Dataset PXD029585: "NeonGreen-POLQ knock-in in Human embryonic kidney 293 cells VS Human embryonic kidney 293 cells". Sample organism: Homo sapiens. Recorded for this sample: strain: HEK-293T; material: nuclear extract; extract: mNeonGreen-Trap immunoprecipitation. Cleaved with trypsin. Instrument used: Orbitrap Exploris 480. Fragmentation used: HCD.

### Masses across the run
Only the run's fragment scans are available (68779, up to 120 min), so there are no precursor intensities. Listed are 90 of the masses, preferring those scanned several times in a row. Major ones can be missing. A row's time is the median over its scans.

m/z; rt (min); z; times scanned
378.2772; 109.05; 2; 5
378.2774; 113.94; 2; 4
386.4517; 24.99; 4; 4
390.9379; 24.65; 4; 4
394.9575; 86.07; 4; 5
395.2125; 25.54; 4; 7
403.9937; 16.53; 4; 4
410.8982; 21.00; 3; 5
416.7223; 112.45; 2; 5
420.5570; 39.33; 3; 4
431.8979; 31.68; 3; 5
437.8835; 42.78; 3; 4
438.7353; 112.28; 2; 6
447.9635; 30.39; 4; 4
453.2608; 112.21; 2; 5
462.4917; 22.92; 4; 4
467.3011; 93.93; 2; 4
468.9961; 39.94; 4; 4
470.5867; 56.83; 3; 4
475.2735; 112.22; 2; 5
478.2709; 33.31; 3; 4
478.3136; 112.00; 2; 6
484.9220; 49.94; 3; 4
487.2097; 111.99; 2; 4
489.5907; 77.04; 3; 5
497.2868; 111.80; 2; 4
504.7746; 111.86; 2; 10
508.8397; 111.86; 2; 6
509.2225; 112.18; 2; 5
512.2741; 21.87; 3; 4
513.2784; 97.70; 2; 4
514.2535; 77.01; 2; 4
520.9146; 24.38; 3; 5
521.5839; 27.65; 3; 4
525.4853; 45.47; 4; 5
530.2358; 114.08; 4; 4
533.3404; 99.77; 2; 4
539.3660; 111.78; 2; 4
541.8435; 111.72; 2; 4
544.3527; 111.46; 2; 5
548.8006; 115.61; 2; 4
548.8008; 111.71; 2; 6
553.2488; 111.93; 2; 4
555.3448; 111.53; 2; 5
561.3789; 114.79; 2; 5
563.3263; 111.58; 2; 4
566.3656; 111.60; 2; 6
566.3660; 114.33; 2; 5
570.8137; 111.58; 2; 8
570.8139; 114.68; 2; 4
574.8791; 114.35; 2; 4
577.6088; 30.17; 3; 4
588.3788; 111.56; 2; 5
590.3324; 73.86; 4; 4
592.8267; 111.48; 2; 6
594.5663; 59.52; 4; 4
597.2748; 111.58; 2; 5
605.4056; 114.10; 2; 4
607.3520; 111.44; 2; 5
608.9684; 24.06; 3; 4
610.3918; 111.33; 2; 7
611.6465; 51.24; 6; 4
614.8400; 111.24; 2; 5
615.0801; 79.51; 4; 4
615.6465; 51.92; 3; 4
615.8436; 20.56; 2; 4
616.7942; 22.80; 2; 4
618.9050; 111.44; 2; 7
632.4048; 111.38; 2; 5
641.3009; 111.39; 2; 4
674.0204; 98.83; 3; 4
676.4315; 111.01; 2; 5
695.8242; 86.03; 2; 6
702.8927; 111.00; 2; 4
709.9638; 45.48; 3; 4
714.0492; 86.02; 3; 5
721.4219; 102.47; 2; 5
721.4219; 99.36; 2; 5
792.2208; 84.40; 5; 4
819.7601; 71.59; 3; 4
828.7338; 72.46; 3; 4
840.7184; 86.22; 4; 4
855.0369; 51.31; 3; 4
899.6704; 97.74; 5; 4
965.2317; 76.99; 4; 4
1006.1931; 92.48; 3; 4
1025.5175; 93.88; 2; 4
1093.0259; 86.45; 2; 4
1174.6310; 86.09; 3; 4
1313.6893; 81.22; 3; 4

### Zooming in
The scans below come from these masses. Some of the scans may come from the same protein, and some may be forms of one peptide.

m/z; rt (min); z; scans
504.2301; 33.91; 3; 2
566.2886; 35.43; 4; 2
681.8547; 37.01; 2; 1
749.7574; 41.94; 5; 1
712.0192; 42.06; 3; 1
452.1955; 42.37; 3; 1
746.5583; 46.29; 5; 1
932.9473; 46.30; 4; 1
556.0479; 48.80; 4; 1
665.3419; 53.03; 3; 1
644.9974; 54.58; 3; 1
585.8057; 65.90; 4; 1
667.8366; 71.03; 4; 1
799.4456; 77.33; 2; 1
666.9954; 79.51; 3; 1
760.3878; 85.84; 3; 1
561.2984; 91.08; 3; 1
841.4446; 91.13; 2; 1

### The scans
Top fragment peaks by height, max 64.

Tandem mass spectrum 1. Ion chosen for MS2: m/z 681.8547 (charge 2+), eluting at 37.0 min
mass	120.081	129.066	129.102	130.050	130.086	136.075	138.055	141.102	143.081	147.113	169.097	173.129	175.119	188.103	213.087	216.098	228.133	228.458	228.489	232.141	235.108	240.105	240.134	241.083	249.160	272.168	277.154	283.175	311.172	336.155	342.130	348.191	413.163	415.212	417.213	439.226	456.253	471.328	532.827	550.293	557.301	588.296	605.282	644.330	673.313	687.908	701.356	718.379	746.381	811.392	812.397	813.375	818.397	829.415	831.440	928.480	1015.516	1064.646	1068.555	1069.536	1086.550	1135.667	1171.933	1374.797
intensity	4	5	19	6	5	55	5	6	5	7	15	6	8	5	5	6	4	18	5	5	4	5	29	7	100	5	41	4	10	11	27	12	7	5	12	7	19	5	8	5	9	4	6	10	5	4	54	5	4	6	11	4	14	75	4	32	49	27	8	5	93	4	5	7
Possible peptides: {"YIASVQGSTPSPR": "99%"}
Explained peaks: 175.119 (y1), 272.168 (y2), 456.253 (y4), 557.301 (y5), 644.330 (y6), 701.356 (y7), 829.415 (y8), 415.212 (y8++), 928.480 (y9), 1015.516 (y10), 1086.550 (y11), 277.154 (b2), 348.191 (b3), 439.226 (y4-NH3), 811.392 (y8-H2O), 812.397 (y8-NH3), 1068.555 (y11-H2O), 1069.536 (y11-NH3), 417.213 (b4-H2O), 249.160 (a2), 228.133 (int VQ), 136.075 (imm. Y)

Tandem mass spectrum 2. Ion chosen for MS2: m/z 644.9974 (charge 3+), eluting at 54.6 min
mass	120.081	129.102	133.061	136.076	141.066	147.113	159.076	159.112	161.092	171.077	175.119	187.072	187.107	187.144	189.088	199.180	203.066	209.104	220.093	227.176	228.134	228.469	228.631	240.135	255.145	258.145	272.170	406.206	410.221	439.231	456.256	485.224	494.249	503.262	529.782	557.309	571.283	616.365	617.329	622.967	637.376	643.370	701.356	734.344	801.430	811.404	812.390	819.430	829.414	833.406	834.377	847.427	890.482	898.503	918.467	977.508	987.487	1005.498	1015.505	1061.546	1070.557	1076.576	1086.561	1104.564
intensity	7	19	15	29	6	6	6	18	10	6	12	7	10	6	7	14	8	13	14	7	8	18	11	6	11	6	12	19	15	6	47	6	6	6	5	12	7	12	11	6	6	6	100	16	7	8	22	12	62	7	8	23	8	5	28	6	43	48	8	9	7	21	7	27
Compared with scan 1, this peptide measures about 570.28 Da heavier. Recurring here: that scan's y1, y2, y4, y5, y7, y8, y10 and y11. Shifted by that mass: that scan's b2 to 847.427 (b7 here), b3 to 918.467 (b8 here).
Possible peptides: {"ADVERYIASVQGSTPSPR": "99%"}
Explained peaks: 175.119 (y1), 272.170 (y2), 456.256 (y4), 228.631 (y4++), 557.309 (y5), 701.356 (y7), 829.414 (y8), 1015.505 (y10), 1086.561 (y11), 187.072 (b2), 571.283 (b5), 734.344 (b6), 847.427 (b7), 918.467 (b8), 1005.498 (b9), 1104.564 (b10), 255.145 (y2-NH3), 439.231 (y4-NH3), 811.404 (y8-H2O), 812.390 (y8-NH3), 406.206 (y8-H2O++), 987.487 (b9-H2O), 494.249 (b9-H2O++), 159.076 (a2), 258.145 (a3), 819.430 (a7), 977.508 (a9), 1076.576 (a10), 159.112 (int SV-CO), 161.092 (int ST-CO), 171.077 (int ST-H2O), 187.107 (int SV), 189.088 (int ST), 228.134 (int VQ), 136.076 (imm. Y)

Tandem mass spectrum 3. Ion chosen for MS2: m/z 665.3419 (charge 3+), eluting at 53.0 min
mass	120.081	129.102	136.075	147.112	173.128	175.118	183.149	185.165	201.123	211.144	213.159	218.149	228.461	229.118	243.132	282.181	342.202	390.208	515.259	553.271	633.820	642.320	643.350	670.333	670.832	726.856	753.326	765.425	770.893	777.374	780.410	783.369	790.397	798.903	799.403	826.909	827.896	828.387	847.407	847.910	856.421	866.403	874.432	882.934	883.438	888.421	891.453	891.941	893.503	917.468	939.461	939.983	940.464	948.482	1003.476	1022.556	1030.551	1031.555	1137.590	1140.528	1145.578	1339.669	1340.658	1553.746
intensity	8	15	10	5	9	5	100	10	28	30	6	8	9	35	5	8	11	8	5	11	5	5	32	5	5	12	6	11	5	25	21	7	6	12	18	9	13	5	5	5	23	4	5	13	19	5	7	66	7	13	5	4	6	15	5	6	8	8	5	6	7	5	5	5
Possible peptides: {"VELVTGEEDEKVLYSQR": "99%"}
Explained peaks: 175.118 (y1), 390.208 (y3), 553.271 (y4), 765.425 (y6), 1022.556 (y8), 1137.590 (y9), 633.820 (y10++), 726.856 (y12++), 1553.746 (y13), 777.374 (y13++), 826.909 (y14++), 883.438 (y15++), 229.118 (b2), 342.202 (b3), 874.432 (y15-H2O++), 939.461 (y16-NH3++), 201.123 (a2), 136.075 (imm. Y)

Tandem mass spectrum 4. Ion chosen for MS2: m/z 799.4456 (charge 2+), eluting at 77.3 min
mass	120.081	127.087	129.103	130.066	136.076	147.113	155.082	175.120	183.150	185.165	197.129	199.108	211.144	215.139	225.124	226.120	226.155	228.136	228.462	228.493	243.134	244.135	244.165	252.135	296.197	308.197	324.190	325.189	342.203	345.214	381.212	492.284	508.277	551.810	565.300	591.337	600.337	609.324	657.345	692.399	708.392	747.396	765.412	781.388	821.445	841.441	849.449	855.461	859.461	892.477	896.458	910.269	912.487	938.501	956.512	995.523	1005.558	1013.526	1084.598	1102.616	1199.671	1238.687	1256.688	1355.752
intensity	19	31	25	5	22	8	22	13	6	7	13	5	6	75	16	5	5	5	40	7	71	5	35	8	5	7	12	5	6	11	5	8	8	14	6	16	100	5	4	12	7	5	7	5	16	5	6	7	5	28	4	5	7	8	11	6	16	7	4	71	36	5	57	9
Possible peptides: {"ELVGPPLAETVFTPK": "99%"}
Explained peaks: 147.113 (y1), 244.165 (y2), 345.214 (y3), 492.284 (y4), 692.399 (y6), 821.445 (y7), 892.477 (y8), 1005.558 (y9), 1102.616 (y10), 551.810 (y10++), 1199.671 (y11), 600.337 (y11++), 1256.688 (y12), 1355.752 (y13), 243.134 (b2), 342.203 (b3), 129.103 (y1-H2O), 226.155 (y2-H2O), 1084.598 (y10-H2O), 591.337 (y11-H2O++), 1238.687 (y12-H2O), 225.124 (b2-H2O), 324.190 (b3-H2O), 381.212 (b4-H2O), 215.139 (a2), 127.087 (int GP-CO), 155.082 (int GP), 183.150 (int PL-CO), 199.108 (int TP), 211.144 (int PL), 252.135 (int GPP), 308.197 (int PPL), 508.277 (int PPLAE), 609.324 (int PPLAET), 120.081 (imm. F)

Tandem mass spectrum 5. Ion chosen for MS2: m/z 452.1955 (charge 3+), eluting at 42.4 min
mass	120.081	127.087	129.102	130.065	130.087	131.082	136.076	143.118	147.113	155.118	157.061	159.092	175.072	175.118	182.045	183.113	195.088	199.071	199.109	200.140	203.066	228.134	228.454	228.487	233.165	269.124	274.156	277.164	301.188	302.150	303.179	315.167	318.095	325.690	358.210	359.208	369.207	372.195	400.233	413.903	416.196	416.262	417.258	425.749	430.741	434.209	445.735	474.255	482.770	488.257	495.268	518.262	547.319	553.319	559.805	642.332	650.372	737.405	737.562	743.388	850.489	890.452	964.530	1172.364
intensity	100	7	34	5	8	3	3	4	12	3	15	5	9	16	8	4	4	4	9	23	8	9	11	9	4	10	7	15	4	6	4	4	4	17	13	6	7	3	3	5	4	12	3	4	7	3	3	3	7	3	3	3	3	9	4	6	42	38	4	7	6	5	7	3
Possible peptides: {"SDDM[+15.9949]FTFHGPGK": "99%"}
Explained peaks: 147.113 (y1), 301.188 (y3), 358.210 (y4), 495.268 (y5), 642.332 (y6), 743.388 (y7), 372.195 (y7++), 890.452 (y8), 445.735 (y8++), 203.066 (b2), 318.095 (b3), 129.102 (y1-H2O), 130.087 (y1-NH3), 175.072 (a2), 120.081 (imm. F)

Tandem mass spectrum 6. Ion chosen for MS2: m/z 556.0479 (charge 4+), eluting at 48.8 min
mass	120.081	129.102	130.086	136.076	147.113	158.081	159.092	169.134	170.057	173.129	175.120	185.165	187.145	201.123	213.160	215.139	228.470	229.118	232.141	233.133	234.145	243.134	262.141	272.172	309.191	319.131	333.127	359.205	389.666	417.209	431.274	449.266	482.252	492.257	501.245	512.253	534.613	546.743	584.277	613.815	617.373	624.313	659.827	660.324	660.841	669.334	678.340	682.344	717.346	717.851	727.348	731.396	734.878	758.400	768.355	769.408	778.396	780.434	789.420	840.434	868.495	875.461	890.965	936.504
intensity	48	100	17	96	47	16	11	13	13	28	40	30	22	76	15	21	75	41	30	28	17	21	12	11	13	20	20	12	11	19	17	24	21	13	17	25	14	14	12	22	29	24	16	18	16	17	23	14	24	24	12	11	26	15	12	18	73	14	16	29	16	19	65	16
Compared with scan 3, this peptide measures about 227.16 Da heavier. The peaks in common include that scan's b2. Shifted by that mass, divided by the ion's charge: that scan's y3 to 617.373 (y5 here), y4 to 780.434 (y6 here), y12++ to 840.434 (y14++ here), y13++ to 890.965 (y15++ here).
Possible peptides: {"VELVTGEEDEKVLYSQRVK": "90%"}
Explained peaks: 147.113 (y1), 617.373 (y5), 309.191 (y5++), 780.434 (y6), 840.434 (y14++), 890.965 (y15++), 229.118 (b2), 129.102 (y1-H2O), 130.086 (y1-NH3), 201.123 (a2), 136.076 (imm. Y)

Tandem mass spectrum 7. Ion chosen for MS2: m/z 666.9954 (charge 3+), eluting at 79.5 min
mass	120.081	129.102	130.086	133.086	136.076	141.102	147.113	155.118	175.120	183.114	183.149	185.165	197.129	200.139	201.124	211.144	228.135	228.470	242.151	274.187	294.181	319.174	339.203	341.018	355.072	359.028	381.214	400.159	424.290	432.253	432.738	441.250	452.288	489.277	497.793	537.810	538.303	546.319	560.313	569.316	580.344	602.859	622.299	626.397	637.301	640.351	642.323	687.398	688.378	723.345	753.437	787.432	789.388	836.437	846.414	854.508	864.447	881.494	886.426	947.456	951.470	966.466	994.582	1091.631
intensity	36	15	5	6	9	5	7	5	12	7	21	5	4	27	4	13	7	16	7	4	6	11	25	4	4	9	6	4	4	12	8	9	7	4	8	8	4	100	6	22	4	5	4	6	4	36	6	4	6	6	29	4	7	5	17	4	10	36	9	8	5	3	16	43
Possible peptides: {"NLFRFGESTTGFNFSFK": "99%"}
Explained peaks: 147.113 (y1), 294.181 (y2), 381.214 (y3), 642.323 (y5), 789.388 (y6), 846.414 (y7), 947.456 (y8), 886.426 (y15++), 228.135 (b2), 864.447 (b7), 951.470 (b8), 129.102 (y1-H2O), 130.086 (y1-NH3), 200.139 (a2), 836.437 (a7), 120.081 (imm. F)

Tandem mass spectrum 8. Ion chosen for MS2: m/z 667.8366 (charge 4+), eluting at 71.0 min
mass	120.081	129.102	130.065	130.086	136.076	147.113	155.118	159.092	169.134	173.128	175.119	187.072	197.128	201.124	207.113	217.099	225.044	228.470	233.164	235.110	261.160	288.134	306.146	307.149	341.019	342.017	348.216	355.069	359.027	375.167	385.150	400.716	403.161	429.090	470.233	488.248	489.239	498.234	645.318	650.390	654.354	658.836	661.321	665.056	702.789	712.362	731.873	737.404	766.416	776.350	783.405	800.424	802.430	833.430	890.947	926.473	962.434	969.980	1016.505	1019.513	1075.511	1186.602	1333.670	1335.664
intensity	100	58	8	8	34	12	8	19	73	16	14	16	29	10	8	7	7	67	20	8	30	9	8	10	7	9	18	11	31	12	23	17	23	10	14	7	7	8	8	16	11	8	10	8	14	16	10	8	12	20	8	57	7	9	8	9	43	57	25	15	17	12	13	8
Possible peptides: {"EGFSIPVSADGFKFGISEPGNQEKK": "99%"}
Explained peaks: 147.113 (y1), 800.424 (y7), 400.716 (y7++), 1016.505 (y9), 1186.602 (y11), 1333.670 (y12), 833.430 (y15++), 890.947 (y16++), 926.473 (y17++), 969.980 (y18++), 1019.513 (y19++), 712.362 (y20+++), 187.072 (b2), 1335.664 (b13), 129.102 (y1-H2O), 130.086 (y1-NH3), 783.405 (y7-NH3), 658.836 (y12-NH3++), 403.161 (b4-H2O), 306.146 (a3), 120.081 (imm. F)
Another precursor seems to contribute: FLIWDTAGQER/2 at m/z 668.34, with 175.119 (y1), 261.160 (b2), 489.239 (y4), 661.321 (y6), 776.350 (y7), 962.434 (y8), 1075.511 (y9)

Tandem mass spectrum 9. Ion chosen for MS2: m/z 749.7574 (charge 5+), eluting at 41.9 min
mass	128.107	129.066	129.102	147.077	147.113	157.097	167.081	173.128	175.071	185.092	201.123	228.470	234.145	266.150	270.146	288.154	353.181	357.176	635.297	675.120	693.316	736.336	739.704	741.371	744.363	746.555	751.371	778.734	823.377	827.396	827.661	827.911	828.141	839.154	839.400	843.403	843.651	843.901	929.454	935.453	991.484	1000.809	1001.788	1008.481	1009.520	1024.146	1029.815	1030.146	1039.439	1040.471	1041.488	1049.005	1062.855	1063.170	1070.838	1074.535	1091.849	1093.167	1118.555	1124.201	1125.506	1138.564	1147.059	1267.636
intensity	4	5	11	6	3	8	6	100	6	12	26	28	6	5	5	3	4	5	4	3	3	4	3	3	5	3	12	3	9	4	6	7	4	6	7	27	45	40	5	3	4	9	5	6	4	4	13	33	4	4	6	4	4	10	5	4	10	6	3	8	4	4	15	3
Possible peptides: {"SISSPSVSSETM[+15.9949]DKPVDLSTRKEIDTDSTSQGESK": "90%"}
Explained peaks: 147.113 (y1), 234.145 (y2), 635.297 (y6), 736.336 (y7), 823.377 (y8), 1039.439 (y10), 991.484 (y18++), 1049.005 (y19++), 1147.059 (y21++), 1000.809 (y27+++), 1029.815 (y28+++), 1091.849 (y30+++), 1124.201 (y31+++), 201.123 (b2), 288.154 (b3), 129.102 (y1-H2O), 1040.471 (y19-NH3++), 1138.564 (y21-NH3++), 270.146 (b3-H2O), 357.176 (b4-H2O), 173.128 (a2), 1030.146 (y28+++ iso1)

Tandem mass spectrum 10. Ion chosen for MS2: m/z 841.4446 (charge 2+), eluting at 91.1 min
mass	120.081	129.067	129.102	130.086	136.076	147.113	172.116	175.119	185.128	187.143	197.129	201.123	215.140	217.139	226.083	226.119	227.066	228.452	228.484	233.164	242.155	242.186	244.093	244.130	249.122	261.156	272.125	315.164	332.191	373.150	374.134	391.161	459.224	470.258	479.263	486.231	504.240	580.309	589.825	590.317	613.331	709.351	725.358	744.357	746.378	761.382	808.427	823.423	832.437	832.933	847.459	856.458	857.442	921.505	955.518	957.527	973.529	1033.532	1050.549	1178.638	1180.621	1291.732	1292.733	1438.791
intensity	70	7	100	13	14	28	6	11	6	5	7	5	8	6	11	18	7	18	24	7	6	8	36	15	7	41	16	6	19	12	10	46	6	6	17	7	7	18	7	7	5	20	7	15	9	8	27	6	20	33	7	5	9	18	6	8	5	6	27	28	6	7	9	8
Possible peptides: {"QDFLKEIVETFANK": "99%"}
Explained peaks: 147.113 (y1), 261.156 (y2), 332.191 (y3), 479.263 (y4), 580.309 (y5), 709.351 (y6), 808.427 (y7), 921.505 (y8), 1050.549 (y9), 1178.638 (y10), 589.825 (y10++), 1291.732 (y11), 1438.791 (y12), 244.093 (b2), 391.161 (b3), 504.240 (b4), 761.382 (b6), 973.529 (b8), 129.102 (y1-H2O), 130.086 (y1-NH3), 244.130 (y2-NH3), 315.164 (y3-NH3), 1033.532 (y9-NH3), 226.083 (b2-H2O), 227.066 (b2-NH3), 373.150 (b3-H2O), 374.134 (b3-NH3), 486.231 (b4-H2O), 744.357 (b6-NH3), 856.458 (b7-H2O), 857.442 (b7-NH3), 955.518 (b8-H2O), 832.437 (precursor-H2O++), 832.933 (precursor-NH3++), 242.186 (int LK), 249.122 (int TF), 120.081 (imm. F), 1292.733 (y11 iso1)

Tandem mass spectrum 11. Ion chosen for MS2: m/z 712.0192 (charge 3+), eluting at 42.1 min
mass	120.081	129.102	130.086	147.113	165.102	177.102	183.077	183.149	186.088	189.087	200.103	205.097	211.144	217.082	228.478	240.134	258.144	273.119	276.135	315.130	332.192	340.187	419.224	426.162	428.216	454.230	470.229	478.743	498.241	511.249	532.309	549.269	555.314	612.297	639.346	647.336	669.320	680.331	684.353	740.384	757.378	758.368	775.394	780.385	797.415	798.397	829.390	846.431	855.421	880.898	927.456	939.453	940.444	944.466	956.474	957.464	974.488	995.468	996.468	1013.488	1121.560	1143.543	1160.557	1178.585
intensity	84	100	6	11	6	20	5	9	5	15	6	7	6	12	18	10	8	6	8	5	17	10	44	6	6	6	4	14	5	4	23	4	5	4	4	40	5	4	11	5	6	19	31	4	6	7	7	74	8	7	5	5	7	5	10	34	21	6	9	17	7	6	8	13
Possible peptides: {"SEKPLENGTGFQAQDISGQK": "99%"}
Explained peaks: 147.113 (y1), 332.192 (y3), 419.224 (y4), 532.309 (y5), 647.336 (y6), 775.394 (y7), 846.431 (y8), 974.488 (y9), 1121.560 (y10), 1178.585 (y11), 217.082 (b2), 555.314 (b5), 684.353 (b6), 798.397 (b7), 855.421 (b8), 428.216 (b8++), 956.474 (b9), 478.743 (b9++), 1013.488 (b10), 1160.557 (b11), 680.331 (b13++), 129.102 (y1-H2O), 130.086 (y1-NH3), 258.144 (y2-NH3), 757.378 (y7-H2O), 758.368 (y7-NH3), 957.464 (y9-NH3), 780.385 (b7-H2O), 470.229 (b9-NH3++), 996.468 (b10-NH3), 498.241 (b10-H2O++), 189.087 (a2), 177.102 (int GF-CO), 183.149 (int PL-CO), 186.088 (int GQ), 200.103 (int QA), 205.097 (int GF), 211.144 (int PL), 273.119 (int NGT), 276.135 (int FQ), 315.130 (int AQD), 340.187 (int PLE), 454.230 (int PLEN), 511.249 (int PLENG), 612.297 (int PLENGT), 120.081 (imm. F)

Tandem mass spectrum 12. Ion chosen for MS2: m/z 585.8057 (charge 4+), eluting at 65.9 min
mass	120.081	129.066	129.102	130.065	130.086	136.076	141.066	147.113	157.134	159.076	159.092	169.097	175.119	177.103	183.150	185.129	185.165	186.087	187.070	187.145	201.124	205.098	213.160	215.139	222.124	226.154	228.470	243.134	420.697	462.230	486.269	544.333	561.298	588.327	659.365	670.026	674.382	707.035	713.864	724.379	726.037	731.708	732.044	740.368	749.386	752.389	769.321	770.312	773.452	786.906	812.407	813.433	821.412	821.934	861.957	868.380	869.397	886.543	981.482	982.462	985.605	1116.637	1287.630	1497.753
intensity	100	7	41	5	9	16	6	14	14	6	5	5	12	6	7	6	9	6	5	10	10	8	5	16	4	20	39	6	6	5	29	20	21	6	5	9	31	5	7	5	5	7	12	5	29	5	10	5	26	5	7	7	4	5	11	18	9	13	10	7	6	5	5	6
Possible peptides: {"FGQGDLPKPINSDFRSVFSTK": "90%"}
Explained peaks: 147.113 (y1), 486.269 (y8++), 1287.630 (y11), 1497.753 (y13), 749.386 (y13++), 813.433 (y14++), 861.957 (y15++), 670.026 (y18+++), 731.708 (y20+++), 205.098 (b2), 732.044 (b20+++), 129.102 (y1-H2O), 130.086 (y1-NH3), 159.092 (y3-H2O++), 462.230 (b9-NH3++), 177.103 (a2), 120.081 (imm. F)

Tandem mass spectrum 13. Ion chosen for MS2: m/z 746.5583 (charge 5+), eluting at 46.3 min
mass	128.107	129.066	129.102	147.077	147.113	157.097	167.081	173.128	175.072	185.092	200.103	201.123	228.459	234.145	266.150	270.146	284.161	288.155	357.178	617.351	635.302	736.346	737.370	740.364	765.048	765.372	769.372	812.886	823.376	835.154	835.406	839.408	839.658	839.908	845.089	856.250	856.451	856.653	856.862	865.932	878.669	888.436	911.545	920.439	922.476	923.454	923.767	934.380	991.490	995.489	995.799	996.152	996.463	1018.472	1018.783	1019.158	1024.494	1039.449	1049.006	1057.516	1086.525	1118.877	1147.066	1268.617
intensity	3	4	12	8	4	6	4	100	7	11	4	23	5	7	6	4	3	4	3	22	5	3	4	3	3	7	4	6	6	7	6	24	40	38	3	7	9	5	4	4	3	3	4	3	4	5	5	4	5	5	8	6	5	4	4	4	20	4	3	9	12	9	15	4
Compared with scan 9, this peptide measures about 16.00 Da lighter. Recurring here: that scan's y2, y6, y7, y8, y10, y18++, y19++ and y21++. Shifted by that mass, divided by the ion's charge: scan 9's y27+++ to 995.489, y28+++ to 1024.494, y30+++ to 1086.525, y31+++ to 1118.877.
Possible peptides: {"SISSPSVSSETMDKPVDLSTRKEIDTDSTSQGESK": "99%"}
Explained peaks: 147.113 (y1), 234.145 (y2), 635.302 (y6), 736.346 (y7), 823.376 (y8), 1039.449 (y10), 991.490 (y18++), 1049.006 (y19++), 1147.066 (y21++), 765.048 (y21+++), 1268.617 (y23++), 923.454 (y25+++), 995.489 (y27+++), 1024.494 (y28+++), 1057.516 (y29+++), 1086.525 (y30+++), 1118.877 (y31+++), 201.123 (b2), 288.155 (b3), 129.102 (y1-H2O), 270.146 (b3-H2O), 357.178 (b4-H2O), 173.128 (a2), 147.077 (int SS-CO), 157.097 (int SP-CO), 167.081 (int SP-H2O), 175.072 (int SS), 185.092 (int SP), 266.150 (int PSV-H2O), 284.161 (int PSV)

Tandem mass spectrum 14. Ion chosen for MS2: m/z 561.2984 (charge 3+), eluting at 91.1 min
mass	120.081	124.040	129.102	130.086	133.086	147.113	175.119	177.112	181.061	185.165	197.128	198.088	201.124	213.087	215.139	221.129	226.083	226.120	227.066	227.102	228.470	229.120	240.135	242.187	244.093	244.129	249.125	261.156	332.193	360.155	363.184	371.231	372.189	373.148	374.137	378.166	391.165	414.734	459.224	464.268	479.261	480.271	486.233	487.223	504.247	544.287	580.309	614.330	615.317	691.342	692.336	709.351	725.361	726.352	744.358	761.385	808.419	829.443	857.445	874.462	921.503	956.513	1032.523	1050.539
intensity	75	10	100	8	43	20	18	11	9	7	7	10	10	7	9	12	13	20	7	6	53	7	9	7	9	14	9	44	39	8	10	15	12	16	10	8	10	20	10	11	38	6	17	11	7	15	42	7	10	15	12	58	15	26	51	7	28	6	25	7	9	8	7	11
Same neutral mass as scan 10, in a different charge state and at about the same time. Shared peaks include that scan's y2, y3, y4, y5, y6, y7, y8 and y9.
Possible peptides: {"QDFLKEIVETFANK": "99%"}
Explained peaks: 147.113 (y1), 261.156 (y2), 332.193 (y3), 479.261 (y4), 240.135 (y4++), 580.309 (y5), 709.351 (y6), 808.419 (y7), 921.503 (y8), 1050.539 (y9), 480.271 (y12+++), 244.093 (b2), 391.165 (b3), 504.247 (b4), 761.385 (b6), 874.462 (b7), 129.102 (y1-H2O), 130.086 (y1-NH3), 244.129 (y2-NH3), 691.342 (y6-H2O), 226.083 (b2-H2O), 227.066 (b2-NH3), 373.148 (b3-H2O), 374.137 (b3-NH3), 486.233 (b4-H2O), 487.223 (b4-NH3), 614.330 (b5-H2O), 615.317 (b5-NH3), 744.358 (b6-NH3), 372.189 (b6-H2O++), 857.445 (b7-NH3), 956.513 (b8-NH3), 201.124 (int VE-CO), 221.129 (int TF-CO), 229.120 (int VE), 242.187 (int LK), 249.125 (int TF), 360.155 (int ETF-H2O), 371.231 (int LKE), 378.166 (int ETF), 120.081 (imm. F)

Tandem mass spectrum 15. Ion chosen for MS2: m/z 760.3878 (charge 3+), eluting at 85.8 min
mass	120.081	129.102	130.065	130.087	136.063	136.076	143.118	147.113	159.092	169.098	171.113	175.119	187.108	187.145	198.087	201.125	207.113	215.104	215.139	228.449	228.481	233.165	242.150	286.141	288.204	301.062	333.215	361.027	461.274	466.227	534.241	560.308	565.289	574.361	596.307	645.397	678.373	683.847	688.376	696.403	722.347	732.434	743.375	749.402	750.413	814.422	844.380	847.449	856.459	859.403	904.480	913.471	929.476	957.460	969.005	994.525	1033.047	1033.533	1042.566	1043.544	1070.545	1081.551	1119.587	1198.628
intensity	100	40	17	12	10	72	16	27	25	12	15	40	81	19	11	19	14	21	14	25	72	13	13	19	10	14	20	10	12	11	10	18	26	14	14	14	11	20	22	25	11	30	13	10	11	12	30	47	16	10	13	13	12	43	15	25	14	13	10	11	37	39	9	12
Possible peptides: {"DVQESRELLQSFDSALQSVK": "99%"}
Explained peaks: 147.113 (y1), 333.215 (y3), 461.274 (y4), 574.361 (y5), 645.397 (y6), 732.434 (y7), 847.449 (y8), 994.525 (y9), 1081.551 (y10), 904.480 (y16++), 969.005 (y17++), 1033.047 (y18++), 215.104 (b2), 844.380 (b7), 957.460 (b8), 1070.545 (b9), 1198.628 (b10), 129.102 (y1-H2O), 130.087 (y1-NH3), 596.307 (y11-H2O++), 187.108 (a2), 929.476 (a8), 242.150 (int LQ), 120.081 (imm. F)

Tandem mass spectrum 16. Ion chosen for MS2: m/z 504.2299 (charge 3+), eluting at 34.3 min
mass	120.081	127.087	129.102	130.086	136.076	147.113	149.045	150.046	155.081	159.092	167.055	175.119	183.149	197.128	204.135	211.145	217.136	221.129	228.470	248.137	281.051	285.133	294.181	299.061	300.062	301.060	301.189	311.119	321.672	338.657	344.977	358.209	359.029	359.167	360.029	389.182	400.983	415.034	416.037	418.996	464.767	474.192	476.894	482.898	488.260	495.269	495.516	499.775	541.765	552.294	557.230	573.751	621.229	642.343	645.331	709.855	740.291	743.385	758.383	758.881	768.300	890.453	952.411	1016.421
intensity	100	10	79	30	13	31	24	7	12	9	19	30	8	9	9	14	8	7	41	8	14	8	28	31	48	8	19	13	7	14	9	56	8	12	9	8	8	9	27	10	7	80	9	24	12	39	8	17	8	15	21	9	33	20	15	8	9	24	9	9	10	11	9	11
Compared with scan 5, this peptide measures about 156.10 Da heavier. Recurring here: that scan's y1, y3, y4, y5, y6, y7 and y8. Shifted by that mass: that scan's b2 to 359.167 (b3 here), b3 to 474.192 (b4 here).
Possible peptides: {"RSDDM[+15.9949]FTFHGPGK": "99%"}
Explained peaks: 147.113 (y1), 204.135 (y2), 301.189 (y3), 358.209 (y4), 495.269 (y5), 248.137 (y5++), 642.343 (y6), 321.672 (y6++), 743.385 (y7), 890.453 (y8), 359.167 (b3), 474.192 (b4), 621.229 (b5), 311.119 (b5++), 768.300 (b6), 1016.421 (b8), 129.102 (y1-H2O), 130.086 (y1-NH3), 557.230 (b5-CH4SO), 952.411 (b8-CH4SO), 482.898 (precursor-CH4SO+++), 127.087 (int GP-CO), 155.081 (int GP), 285.133 (int FH), 120.081 (imm. F)

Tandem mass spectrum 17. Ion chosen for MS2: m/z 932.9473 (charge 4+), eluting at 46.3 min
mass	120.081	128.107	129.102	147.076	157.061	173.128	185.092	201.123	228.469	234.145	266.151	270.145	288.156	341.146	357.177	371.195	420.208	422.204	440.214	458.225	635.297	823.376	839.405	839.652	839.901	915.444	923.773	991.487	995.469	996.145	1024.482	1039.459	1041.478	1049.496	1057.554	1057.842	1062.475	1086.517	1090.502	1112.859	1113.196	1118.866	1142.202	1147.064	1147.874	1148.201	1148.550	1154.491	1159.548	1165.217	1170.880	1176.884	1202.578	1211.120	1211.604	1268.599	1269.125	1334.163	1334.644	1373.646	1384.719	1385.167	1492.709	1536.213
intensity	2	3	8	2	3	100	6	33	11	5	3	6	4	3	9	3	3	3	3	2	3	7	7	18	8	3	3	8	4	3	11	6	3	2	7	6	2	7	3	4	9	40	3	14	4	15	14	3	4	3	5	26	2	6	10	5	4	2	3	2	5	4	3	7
Same neutral mass as scan 13, at another charge and at about the same time. The peaks in common include scan 13's y8, y10, y18++, y21++, y27+++, y28+++, y30+++ and y31+++.
Possible peptides: {"SISSPSVSSETMDKPVDLSTRKEIDTDSTSQGESK": "99%"}
Explained peaks: 234.145 (y2), 420.208 (y4), 635.297 (y6), 823.376 (y8), 1039.459 (y10), 1154.491 (y11), 991.487 (y18++), 1147.064 (y21++), 1211.120 (y22++), 1334.163 (y24++), 1492.709 (y27++), 995.469 (y27+++), 1536.213 (y28++), 1024.482 (y28+++), 1086.517 (y30+++), 1118.866 (y31+++), 1147.874 (y32+++), 1176.884 (y33+++), 201.123 (b2), 288.156 (b3), 129.102 (y1-H2O), 1202.578 (y22-NH3++), 270.145 (b3-H2O), 357.177 (b4-H2O), 173.128 (a2), 185.092 (int SP), 371.195 (int SPSV), 458.225 (int PSVSS), 1148.201 (y32+++ iso1)

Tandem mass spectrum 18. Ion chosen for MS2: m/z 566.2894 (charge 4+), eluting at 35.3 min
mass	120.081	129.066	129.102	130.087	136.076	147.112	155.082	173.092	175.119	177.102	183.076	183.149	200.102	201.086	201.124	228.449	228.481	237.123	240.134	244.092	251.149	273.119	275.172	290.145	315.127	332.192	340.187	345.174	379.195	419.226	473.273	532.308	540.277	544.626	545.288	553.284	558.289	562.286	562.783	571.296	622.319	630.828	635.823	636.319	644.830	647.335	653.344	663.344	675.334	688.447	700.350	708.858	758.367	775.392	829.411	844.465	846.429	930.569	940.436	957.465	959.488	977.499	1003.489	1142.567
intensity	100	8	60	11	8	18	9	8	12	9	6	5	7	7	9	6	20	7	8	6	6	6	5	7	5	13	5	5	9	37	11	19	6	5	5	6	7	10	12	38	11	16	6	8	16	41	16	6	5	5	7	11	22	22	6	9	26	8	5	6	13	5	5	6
Relative to scan 11, this peptide measures about 128.09 Da heavier. The peaks in common include that scan's y1, y3, y4, y5, y6, y7 and y8. Moved by the same mass: that scan's b2 to 345.174 (b3 here).
Possible peptides: {"KSEKPLENGTGFQAQDISGQK": "99%"}
Explained peaks: 147.112 (y1), 275.172 (y2), 332.192 (y3), 419.226 (y4), 532.308 (y5), 647.335 (y6), 775.392 (y7), 846.429 (y8), 959.488 (y18++), 345.174 (b3), 173.092 (b3++), 473.273 (b4), 571.296 (b11++), 644.830 (b12++), 708.858 (b13++), 129.102 (y1-H2O), 130.087 (y1-NH3), 758.367 (y7-NH3), 379.195 (y7-H2O++), 829.411 (y8-NH3), 957.465 (y9-NH3), 562.286 (b11-H2O++), 562.783 (b11-NH3++), 635.823 (b12-H2O++), 636.319 (b12-NH3++), 700.350 (b13-NH3++), 200.102 (int QA), 201.124 (int IS), 244.092 (int EN), 273.119 (int NGT), 315.127 (int AQD), 340.187 (int PLE), 120.081 (imm. F)

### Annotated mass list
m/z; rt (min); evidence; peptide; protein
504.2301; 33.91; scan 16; RSDDM[+15.9949]FTFHGPGK; RANBP2
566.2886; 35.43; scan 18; KSEKPLENGTGFQAQDISGQK; RANBP2
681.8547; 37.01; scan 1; YIASVQGSTPSPR; RANBP2
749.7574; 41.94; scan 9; SISSPSVSSETM[+15.9949]DKPVDLSTRKEIDTDSTSQGESK; RANBP2
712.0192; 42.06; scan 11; SEKPLENGTGFQAQDISGQK; RANBP2
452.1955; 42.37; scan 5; SDDM[+15.9949]FTFHGPGK; RANBP2
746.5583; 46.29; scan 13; SISSPSVSSETMDKPVDLSTRKEIDTDSTSQGESK; RANBP2
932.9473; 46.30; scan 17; SISSPSVSSETMDKPVDLSTRKEIDTDSTSQGESK; RANBP2
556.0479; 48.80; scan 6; VELVTGEEDEKVLYSQRVK; RANBP2
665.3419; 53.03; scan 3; VELVTGEEDEKVLYSQR; RANBP2
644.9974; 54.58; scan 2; ADVERYIASVQGSTPSPR; RANBP2
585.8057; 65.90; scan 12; FGQGDLPKPINSDFRSVFSTK; RANBP2
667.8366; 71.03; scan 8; EGFSIPVSADGFKFGISEPGNQEKK; RANBP2 (or a close relative)
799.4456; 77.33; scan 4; ELVGPPLAETVFTPK; RANBP2
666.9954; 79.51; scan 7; NLFRFGESTTGFNFSFK; RANBP2
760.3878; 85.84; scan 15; DVQESRELLQSFDSALQSVK; RANBP2
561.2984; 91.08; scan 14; QDFLKEIVETFANK; RANBP2
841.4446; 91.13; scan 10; QDFLKEIVETFANK; RANBP2

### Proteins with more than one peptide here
- Scans 1, 2, 3, 4, 5, 6, 7, 8, 9, 10, 11, 12, 13, 14, 15, 16, 17 and 18: 15 peptides of E3 SUMO-protein ligase RanBP2 (RANBP2, P49792). These scans cover residues 6-23, 251-270, 366-379, 1127-1139, 1384-1398, 1459-1479, 1887-1931, 2023-2041, 2256-2272 and 2802-2836 of its 3224 residues. 1 of the peptides could also come from a close relative.